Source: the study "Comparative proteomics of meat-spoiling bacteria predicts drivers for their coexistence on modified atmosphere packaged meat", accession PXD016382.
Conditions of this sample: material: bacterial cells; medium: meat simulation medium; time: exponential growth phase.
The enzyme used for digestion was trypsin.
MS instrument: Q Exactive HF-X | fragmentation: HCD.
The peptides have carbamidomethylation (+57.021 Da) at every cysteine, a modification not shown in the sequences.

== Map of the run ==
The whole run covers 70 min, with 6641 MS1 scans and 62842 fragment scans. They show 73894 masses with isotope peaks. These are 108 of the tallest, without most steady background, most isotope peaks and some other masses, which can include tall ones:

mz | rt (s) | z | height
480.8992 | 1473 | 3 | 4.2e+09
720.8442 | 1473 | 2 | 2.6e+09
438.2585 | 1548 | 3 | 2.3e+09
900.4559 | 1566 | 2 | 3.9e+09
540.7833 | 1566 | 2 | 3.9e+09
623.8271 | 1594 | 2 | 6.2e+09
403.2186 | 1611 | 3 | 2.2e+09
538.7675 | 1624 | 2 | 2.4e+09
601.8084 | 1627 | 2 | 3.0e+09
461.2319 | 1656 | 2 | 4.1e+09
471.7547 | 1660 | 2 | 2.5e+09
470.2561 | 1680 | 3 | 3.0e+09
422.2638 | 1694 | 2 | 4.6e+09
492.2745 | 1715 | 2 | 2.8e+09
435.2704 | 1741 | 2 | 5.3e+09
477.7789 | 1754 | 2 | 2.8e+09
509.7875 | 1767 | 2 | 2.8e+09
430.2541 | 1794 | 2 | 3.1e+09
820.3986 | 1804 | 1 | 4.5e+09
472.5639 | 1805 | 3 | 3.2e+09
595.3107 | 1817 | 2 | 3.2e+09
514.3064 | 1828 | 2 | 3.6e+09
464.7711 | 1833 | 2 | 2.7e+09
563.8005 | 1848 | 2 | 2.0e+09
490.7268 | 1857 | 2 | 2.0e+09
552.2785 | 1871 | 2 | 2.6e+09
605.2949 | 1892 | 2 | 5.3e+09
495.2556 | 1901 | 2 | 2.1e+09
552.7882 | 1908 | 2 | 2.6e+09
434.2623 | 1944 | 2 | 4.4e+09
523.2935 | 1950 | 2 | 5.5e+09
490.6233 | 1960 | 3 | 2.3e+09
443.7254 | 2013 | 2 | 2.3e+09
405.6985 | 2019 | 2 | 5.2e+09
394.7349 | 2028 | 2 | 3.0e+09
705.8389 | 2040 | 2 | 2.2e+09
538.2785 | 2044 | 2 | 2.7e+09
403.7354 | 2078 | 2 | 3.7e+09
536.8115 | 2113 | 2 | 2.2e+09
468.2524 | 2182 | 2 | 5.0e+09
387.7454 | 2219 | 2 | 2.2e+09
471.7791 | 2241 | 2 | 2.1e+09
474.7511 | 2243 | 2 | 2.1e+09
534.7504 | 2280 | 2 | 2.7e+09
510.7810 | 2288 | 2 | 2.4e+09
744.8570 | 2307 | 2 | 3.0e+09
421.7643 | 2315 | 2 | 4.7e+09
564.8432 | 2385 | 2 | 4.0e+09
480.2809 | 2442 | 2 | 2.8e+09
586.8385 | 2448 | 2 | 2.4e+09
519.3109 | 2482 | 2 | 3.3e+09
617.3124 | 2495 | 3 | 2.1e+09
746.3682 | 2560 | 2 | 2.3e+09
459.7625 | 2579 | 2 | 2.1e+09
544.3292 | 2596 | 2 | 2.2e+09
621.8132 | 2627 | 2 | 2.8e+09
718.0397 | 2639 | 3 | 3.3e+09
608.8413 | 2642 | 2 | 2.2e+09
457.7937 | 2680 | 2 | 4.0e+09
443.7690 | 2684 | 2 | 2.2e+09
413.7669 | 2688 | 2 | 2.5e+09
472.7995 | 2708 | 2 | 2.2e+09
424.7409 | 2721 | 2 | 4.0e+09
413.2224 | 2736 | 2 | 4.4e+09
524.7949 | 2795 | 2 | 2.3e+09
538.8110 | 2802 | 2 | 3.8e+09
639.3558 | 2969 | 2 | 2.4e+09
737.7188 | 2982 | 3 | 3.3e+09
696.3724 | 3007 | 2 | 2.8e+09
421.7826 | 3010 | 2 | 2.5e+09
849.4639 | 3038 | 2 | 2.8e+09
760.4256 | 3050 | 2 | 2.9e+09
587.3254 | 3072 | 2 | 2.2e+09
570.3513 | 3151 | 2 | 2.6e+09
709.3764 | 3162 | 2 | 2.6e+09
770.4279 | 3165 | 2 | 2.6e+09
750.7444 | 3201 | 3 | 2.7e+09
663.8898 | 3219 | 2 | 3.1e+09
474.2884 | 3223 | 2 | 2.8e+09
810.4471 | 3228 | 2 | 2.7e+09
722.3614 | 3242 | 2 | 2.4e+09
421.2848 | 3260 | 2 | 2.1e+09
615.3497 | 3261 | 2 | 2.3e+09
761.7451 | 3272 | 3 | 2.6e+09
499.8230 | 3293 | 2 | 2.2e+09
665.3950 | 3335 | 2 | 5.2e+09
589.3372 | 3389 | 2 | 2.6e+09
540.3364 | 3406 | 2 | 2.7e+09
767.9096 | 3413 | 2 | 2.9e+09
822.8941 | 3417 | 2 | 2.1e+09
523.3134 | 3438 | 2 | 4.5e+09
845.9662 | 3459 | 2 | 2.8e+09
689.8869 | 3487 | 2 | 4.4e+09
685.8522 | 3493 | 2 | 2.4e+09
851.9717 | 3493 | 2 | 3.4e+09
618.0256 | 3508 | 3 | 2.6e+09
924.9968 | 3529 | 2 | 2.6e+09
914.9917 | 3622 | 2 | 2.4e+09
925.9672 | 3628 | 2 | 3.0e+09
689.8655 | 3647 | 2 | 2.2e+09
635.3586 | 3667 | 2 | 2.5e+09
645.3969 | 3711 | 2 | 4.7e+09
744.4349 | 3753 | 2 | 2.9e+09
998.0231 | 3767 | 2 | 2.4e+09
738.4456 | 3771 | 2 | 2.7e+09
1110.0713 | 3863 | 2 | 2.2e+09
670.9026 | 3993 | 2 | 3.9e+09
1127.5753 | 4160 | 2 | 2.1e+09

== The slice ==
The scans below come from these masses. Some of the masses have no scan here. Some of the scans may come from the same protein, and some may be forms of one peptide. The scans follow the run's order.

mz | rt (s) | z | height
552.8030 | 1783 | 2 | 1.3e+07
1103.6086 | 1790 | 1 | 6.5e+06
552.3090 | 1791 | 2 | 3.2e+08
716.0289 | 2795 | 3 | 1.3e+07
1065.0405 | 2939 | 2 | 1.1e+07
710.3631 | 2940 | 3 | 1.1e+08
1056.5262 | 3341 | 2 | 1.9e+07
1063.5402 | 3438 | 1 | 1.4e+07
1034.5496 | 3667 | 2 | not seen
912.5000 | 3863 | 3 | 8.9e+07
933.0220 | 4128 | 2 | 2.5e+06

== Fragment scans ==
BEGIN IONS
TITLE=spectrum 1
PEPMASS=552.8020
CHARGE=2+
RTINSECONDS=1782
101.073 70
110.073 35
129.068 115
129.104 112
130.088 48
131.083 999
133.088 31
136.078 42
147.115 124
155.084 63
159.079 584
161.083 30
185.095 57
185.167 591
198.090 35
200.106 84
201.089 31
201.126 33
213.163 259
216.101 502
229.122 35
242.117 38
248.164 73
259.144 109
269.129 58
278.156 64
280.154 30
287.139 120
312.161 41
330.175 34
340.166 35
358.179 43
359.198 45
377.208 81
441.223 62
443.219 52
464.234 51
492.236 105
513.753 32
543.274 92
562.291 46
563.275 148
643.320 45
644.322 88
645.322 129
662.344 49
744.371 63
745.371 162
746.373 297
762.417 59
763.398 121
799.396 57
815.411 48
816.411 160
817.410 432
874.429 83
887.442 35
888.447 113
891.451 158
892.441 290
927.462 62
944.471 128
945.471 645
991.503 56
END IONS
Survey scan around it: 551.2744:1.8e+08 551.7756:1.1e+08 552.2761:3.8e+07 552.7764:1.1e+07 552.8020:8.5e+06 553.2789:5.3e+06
First choice: IVETVAN[Deamidated]ETK
Posterior probability: 0.99
Protein: Probable manganese-dependent inorganic pyrophosphatase (ppaC, A0AAW9JYZ6)
Fragment ions: 185.167 [a2]; 746.373 [y7-NH3]; 892.441 [y8]; 213.163 [b2]; 563.275 [y5]; 645.322 [y6-NH3]; 147.115 [y1]; 763.398 [y7]; 129.104 [y1-H2O]; 492.236 [y4]; 874.429 [y8-H2O]; 377.208 [y3]; 248.164 [y2]; 991.503 [y9]; 662.344 [y6]; 130.088 [y1-NH3]; 359.198 [y3-H2O]

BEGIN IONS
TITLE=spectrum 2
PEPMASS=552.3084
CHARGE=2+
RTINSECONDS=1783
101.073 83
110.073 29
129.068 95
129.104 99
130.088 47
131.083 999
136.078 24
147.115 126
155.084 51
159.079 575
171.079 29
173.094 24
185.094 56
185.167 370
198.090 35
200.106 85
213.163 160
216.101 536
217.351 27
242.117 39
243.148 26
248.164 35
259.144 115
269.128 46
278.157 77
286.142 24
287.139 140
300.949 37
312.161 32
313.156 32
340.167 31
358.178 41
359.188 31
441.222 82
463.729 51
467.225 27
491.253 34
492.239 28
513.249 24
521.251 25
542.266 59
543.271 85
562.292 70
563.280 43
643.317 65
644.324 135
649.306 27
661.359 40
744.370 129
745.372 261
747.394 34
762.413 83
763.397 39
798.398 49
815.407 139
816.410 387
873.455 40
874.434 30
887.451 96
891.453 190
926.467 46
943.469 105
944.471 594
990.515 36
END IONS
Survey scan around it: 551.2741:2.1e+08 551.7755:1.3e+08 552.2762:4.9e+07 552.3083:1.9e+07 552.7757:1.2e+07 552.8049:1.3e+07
Compared with scan 1, the neutral mass is about 0.99 Da lighter. Recurring here: scan 1's b2, y1 and y2. Moved by the same mass: scan 1's y4 to 491.253, y5 to 562.292, y6 to 661.359, y7 to 762.413, y8 to 891.453.
First choice: IVETVANETK
Posterior probability: 0.99
Protein: Probable manganese-dependent inorganic pyrophosphatase (ppaC, A0AAW9JYZ6)
Fragment ions: 185.167 [a2]; 891.453 [y8]; 213.163 [b2]; 147.115 [y1]; 129.104 [y1-H2O]; 762.413 [y7]; 562.292 [y5]; 130.088 [y1-NH3]; 661.359 [y6]; 990.515 [y9]; 248.164 [y2]; 491.253 [y4]; 874.434 [y8-NH3]

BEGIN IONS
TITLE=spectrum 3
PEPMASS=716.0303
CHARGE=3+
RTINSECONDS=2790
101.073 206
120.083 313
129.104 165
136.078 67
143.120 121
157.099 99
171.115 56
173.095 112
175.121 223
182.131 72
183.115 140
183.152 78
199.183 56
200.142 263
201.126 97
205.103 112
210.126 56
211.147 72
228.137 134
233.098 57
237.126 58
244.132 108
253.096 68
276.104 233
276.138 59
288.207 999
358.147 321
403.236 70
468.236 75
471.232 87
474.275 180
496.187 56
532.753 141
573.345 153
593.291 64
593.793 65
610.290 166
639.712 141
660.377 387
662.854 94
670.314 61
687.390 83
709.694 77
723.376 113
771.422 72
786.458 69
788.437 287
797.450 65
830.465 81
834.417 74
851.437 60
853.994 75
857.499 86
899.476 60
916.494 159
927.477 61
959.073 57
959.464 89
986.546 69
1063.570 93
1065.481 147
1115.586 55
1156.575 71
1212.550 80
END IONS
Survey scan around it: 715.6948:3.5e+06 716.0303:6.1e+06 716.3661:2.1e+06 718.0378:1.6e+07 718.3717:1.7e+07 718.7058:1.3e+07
First choice: QVM[Oxidation]LVDHNEFQQSVADIR picked at isotope +1
Posterior probability: 0.99
Protein: Probable manganese-dependent inorganic pyrophosphatase (ppaC, A0AAW9JYZ6)
Fragment ions: 288.207 [y2]; 660.377 [y6]; 358.147 [b3-NH3]; 120.083 [imm. F]; 788.437 [y7]; 200.142 [a2]; 175.121 [y1]; 101.073 [a1]; 474.275 [y4]; 916.494 [y8]; 573.345 [y5]; 1065.481 [b9-NH3]; 532.753 [b9-H2O(2+)]; 228.137 [b2]; 143.120 [VA-CO internal]; 1063.570 [y9]; 959.464 [y16(2+)]; 471.232 [b4-NH3]; 1212.550 [b10-NH3]; 709.694 [precursor-H2O(3+)]; 403.236 [y3]; 253.096 [DH internal]; 670.314 [b11-H2O(2+)]; 927.477 [y16-CH4SO(2+)]; 899.476 [y8-NH3]; 276.138 [FQ internal]; 171.115 [VA internal]; 210.126 [b2-H2O]; 496.187 [DHNE internal]

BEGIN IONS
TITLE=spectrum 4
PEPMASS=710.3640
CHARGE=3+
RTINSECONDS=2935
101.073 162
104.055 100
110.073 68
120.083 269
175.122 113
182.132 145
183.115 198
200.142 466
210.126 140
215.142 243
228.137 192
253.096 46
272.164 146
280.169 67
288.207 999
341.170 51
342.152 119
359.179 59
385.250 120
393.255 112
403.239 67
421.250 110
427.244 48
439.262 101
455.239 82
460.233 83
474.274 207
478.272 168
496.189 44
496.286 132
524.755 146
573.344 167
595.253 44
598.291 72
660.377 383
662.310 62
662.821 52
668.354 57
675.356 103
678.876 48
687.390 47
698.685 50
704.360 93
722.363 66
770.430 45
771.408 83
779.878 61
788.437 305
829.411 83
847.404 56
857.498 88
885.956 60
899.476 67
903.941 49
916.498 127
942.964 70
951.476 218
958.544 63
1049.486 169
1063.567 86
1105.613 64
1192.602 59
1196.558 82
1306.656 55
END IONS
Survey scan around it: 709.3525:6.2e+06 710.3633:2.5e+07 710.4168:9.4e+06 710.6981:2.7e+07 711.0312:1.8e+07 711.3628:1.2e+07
First choice: QVMLVDHNEFQQSVADIR
Posterior probability: 0.99
Protein: Probable manganese-dependent inorganic pyrophosphatase (ppaC, A0AAW9JYZ6)
Fragment ions: 288.207 [y2]; 200.142 [a2]; 660.377 [y6]; 788.437 [y7]; 120.083 [imm. F]; 951.476 [y16(2+)]; 474.274 [y4]; 228.137 [b2]; 1049.486 [b9-NH3]; 573.344 [y5]; 101.073 [a1]; 524.755 [b9-H2O(2+)]; 210.126 [b2-H2O]; 916.498 [y8]; 342.152 [b3-NH3]; 175.122 [y1]; 104.055 [imm. M]; 704.360 [precursor-H2O(3+)]; 1063.567 [y9]; 829.411 [y14(2+)]; 771.408 [y7-NH3]; 460.233 [b8-H2O(2+)]; 455.239 [b4-NH3]; 1196.558 [b10-NH3]; 598.291 [b10-H2O(2+)]; 942.964 [y16-NH3(2+)]; 110.073 [imm. H]; 403.239 [y3]; 899.476 [y8-NH3]; 722.363 [y12(2+)]; 779.878 [y13(2+)]; 885.956 [y15(2+)]; 1192.602 [y10]; 359.179 [b3]; 668.354 [b6-H2O]; 1306.656 [y11]; 341.170 [b3-H2O]; 253.096 [DH internal]; 770.430 [y7-H2O]; 496.189 [DHNE internal]

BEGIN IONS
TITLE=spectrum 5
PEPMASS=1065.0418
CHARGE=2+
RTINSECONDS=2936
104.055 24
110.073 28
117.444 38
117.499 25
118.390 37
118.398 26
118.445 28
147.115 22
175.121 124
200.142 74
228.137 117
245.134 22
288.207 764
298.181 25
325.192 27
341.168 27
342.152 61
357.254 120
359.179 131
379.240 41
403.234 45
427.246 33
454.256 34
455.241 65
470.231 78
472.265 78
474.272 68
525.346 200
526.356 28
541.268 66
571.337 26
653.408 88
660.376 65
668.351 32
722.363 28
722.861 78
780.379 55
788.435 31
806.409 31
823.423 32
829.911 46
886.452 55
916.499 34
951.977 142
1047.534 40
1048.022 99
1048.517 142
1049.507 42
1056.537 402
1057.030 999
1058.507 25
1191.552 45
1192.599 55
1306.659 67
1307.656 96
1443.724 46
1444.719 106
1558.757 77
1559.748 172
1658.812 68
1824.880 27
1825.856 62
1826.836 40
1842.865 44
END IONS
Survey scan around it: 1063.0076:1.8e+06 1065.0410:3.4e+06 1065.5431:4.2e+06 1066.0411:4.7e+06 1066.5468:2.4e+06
Same neutral mass as scan 4, at another charge and at about the same time. The peaks in common include scan 4's y2, y3, y4, y6, y7, y8, y11 and y12(2+).
First choice: QVMLVDHNEFQQSVADIR
Posterior probability: 0.99
Protein: Probable manganese-dependent inorganic pyrophosphatase (ppaC, A0AAW9JYZ6)
Fragment ions: 1057.030 [precursor-NH3(2+) 13C]; 288.207 [y2]; 1056.537 [precursor-NH3(2+)]; 359.179 [b3]; 175.121 [y1]; 228.137 [b2]; 1307.656 [y11 13C]; 472.265 [b4]; 1558.757 [y13]; 200.142 [a2]; 474.272 [y4]; 1306.659 [y11]; 660.376 [y6]; 455.241 [b4-NH3]; 342.152 [b3-NH3]; 1443.724 [y12]; 403.234 [y3]; 916.499 [y8]; 454.256 [b4-H2O]; 668.351 [b6-H2O]; 823.423 [b7]; 788.435 [y7]; 722.363 [y12(2+)]; 110.073 [imm. H]; 341.168 [b3-H2O]; 571.337 [b5]; 104.055 [imm. M]

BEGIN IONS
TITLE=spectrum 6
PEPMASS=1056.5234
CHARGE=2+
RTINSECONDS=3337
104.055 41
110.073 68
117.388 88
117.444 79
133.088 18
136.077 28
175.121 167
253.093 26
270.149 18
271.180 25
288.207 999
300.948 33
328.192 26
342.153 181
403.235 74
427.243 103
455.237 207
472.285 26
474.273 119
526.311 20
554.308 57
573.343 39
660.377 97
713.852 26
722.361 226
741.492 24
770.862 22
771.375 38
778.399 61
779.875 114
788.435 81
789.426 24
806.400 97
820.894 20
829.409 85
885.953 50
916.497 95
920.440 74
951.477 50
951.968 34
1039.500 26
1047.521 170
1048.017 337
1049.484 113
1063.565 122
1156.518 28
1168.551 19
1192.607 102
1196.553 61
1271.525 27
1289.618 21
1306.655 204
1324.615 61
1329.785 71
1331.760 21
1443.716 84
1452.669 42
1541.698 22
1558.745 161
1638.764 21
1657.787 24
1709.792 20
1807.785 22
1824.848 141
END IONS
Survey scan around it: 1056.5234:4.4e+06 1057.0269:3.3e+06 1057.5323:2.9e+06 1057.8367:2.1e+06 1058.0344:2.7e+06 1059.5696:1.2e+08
Relative to scan 5, the neutral mass is about 17.04 Da lighter. The peaks in common include scan 5's y4, y6, y7, y8, y11, y12, y12(2+) and y13. Shifted by that mass: that scan's b4 to 455.237, b5 to 554.308, b7 to 806.400.
First choice: [Gln->pyro-Glu]-QVMLVDHNEFQQSVADIR
Posterior probability: 0.99
Protein: Probable manganese-dependent inorganic pyrophosphatase (ppaC, A0AAW9JYZ6)
Fragment ions: 288.207 [y2]; 1048.017 [precursor-NH3(2+)]; 722.361 [y12(2+)]; 455.237 [b4]; 1306.655 [y11]; 342.153 [b3]; 1047.521 [precursor-H2O(2+)]; 175.121 [y1]; 1558.745 [y13]; 1824.848 [b16]; 1063.565 [y9]; 474.273 [y4]; 779.875 [y13(2+)]; 1049.484 [b9]; 427.243 [a4]; 1192.607 [y10]; 806.400 [b7]; 660.377 [y6]; 916.497 [y8]; 829.409 [y14(2+)]; 1443.716 [y12]; 788.435 [y7]; 403.235 [y3]; 920.440 [b8]; 110.073 [imm. H]; 1196.553 [b10]; 778.399 [a7]; 1324.615 [b11]; 554.308 [b5]; 885.953 [y15(2+)]; 951.477 [y16(2+)]; 1452.669 [b12]; 104.055 [imm. M]; 573.343 [y5]; 328.192 [LVD internal]; 713.852 [y12-NH3(2+)]; 271.180 [y2-NH3]; 1289.618 [y11-NH3]; 1638.764 [b14]; 820.894 [y14-NH3(2+)]; 526.311 [a5]

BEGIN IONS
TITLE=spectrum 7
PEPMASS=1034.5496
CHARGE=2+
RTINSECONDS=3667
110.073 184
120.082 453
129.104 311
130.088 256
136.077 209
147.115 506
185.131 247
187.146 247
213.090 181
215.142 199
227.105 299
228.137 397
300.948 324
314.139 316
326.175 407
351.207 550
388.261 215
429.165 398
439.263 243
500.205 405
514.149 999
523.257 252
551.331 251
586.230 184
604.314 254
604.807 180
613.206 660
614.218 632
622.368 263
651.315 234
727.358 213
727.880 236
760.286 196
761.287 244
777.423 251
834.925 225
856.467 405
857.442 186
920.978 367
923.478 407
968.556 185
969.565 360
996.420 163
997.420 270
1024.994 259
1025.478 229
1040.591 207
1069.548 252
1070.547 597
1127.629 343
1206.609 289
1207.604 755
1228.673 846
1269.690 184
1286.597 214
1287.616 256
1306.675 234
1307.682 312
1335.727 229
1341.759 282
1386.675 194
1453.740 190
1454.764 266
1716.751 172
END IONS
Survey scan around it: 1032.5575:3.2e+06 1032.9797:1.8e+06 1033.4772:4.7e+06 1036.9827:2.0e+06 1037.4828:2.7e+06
First choice: LNPDTDAITSAISFAYLQK
Posterior probability: 0.90
Protein: Probable manganese-dependent inorganic pyrophosphatase (ppaC, A0AAW9JYZ6)
Fragment ions: 1228.673 [y11]; 147.115 [y1]; 120.082 [imm. F]; 856.467 [y7]; 500.205 [PDTDA internal]; 429.165 [PDTD internal]; 228.137 [b2]; 920.978 [y17(2+)]; 1127.629 [y10]; 314.139 [PDT internal]; 129.104 [y1-H2O]; 1341.759 [y12]; 622.368 [y5]; 130.088 [y1-NH3]; 523.257 [b5-H2O]; 551.331 [y4]; 388.261 [y3]; 136.077 [imm. Y]; 1040.591 [y9]

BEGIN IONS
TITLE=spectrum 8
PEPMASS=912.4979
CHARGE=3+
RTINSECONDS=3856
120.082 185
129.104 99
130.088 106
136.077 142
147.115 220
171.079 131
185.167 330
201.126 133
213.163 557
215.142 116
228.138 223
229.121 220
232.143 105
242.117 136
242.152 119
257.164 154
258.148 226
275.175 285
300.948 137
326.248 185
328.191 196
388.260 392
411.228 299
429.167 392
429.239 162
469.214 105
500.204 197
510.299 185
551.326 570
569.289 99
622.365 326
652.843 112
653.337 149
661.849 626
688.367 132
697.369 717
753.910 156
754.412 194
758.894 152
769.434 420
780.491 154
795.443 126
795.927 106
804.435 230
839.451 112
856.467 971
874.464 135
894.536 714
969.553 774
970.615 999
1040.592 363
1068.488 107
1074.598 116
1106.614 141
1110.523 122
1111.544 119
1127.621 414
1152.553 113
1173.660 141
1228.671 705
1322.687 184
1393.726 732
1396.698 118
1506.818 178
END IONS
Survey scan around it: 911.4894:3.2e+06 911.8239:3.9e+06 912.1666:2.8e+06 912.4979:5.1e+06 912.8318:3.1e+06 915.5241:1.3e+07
First choice: VLIFGHLNPDTDAITSAISFAYLQK picked at isotope +1
Posterior probability: 0.99
Protein: Probable manganese-dependent inorganic pyrophosphatase (ppaC, A0AAW9JYZ6)
Fragment ions: 856.467 [y7]; 969.553 [y8]; 1393.726 [b13]; 697.369 [b13(2+)]; 894.536 [b8]; 1228.671 [y11]; 661.849 [b12(2+)]; 551.326 [y4]; 213.163 [b2]; 769.434 [y6]; 1127.621 [y10]; 388.260 [y3]; 429.167 [PDTD internal]; 1040.592 [y9]; 185.167 [a2]; 622.365 [y5]; 275.175 [y2]; 804.435 [b15(2+)]; 258.148 [y2-NH3]; 228.138 [LN internal]; 147.115 [y1]; 500.204 [PDTDA internal]; 754.412 [b14(2+) 13C]; 326.248 [b3]; 120.082 [imm. F]; 1322.687 [b12]; 1506.818 [b14]; 753.910 [b14(2+)]; 780.491 [b7]; 257.164 [y2-H2O]; 653.337 [b12-NH3(2+)]; 136.077 [imm. Y]; 1106.614 [b10]; 874.464 [b17-H2O(2+)]; 201.126 [IS internal]; 688.367 [b13-H2O(2+)]; 242.152 [LQ internal]; 215.142 [IT internal]; 652.843 [b12-H2O(2+)]; 795.927 [b15-NH3(2+)]; 130.088 [y1-NH3]; 469.214 [SFAY internal]; 129.104 [y1-H2O]

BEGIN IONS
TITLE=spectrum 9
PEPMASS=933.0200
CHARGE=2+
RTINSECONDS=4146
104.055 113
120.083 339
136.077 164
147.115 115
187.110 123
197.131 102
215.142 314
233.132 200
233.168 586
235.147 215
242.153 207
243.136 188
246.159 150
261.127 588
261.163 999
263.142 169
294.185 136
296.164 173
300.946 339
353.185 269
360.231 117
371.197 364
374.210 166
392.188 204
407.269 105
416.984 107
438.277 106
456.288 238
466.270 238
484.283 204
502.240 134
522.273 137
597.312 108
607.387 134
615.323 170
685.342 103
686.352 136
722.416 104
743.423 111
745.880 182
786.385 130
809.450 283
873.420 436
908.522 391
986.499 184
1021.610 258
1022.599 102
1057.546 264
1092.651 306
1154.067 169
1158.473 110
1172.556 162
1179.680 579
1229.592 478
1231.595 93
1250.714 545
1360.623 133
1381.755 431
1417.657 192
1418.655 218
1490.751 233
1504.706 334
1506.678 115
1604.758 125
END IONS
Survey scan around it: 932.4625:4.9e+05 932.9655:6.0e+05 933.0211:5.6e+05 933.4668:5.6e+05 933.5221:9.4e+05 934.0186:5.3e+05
First choice: EIAGLMASAIVSDSLLFK
Posterior probability: 0.99
Protein: Probable manganese-dependent inorganic pyrophosphatase (ppaC, A0AAW9JYZ6)
Fragment ions: 261.163 [LF internal]; 233.168 [LF-CO internal]; 1179.680 [y11]; 1250.714 [y12]; 1381.755 [y13]; 908.522 [y8]; 371.197 [b4]; 120.083 [imm. F]; 215.142 [a2]; 1092.651 [y10]; 809.450 [y7]; 353.185 [b4-H2O]; 1021.610 [y9]; 466.270 [b5-H2O]; 456.288 [a5]; 242.153 [IAG internal]; 484.283 [b5]; 243.136 [b2]; 296.164 [b3-H2O]; 615.323 [b6]; 294.185 [y2]; 607.387 [y5]; 187.110 [VS internal]; 147.115 [y1]; 104.055 [imm. M]; 597.312 [b6-H2O]; 407.269 [y3]; 722.416 [y6]

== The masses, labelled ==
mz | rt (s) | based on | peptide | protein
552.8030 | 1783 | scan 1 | IVETVAN[Deamidated]ETK | ppaC
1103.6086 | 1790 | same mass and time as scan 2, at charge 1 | IVETVANETK | ppaC
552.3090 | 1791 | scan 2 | IVETVANETK | ppaC
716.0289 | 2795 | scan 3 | QVM[Oxidation]LVDHNEFQQSVADIR picked at isotope +1 | ppaC
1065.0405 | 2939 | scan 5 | QVMLVDHNEFQQSVADIR | ppaC
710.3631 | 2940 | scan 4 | QVMLVDHNEFQQSVADIR | ppaC
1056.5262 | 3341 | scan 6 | [Gln->pyro-Glu]-QVMLVDHNEFQQSVADIR | ppaC
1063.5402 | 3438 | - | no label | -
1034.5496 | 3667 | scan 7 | LNPDTDAITSAISFAYLQK | ppaC
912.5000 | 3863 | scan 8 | VLIFGHLNPDTDAITSAISFAYLQK picked at isotope +1 | ppaC
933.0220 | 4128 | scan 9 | EIAGLMASAIVSDSLLFK | ppaC

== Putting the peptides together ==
- Scans 1, 2, 3, 4, 5, 6, 7, 8 and 9: 5 peptides of Probable manganese-dependent inorganic pyrophosphatase (ppaC, A0AAW9JYZ6). These scans cover residues 4-28, 60-87 and 137-154 of its 308 residues.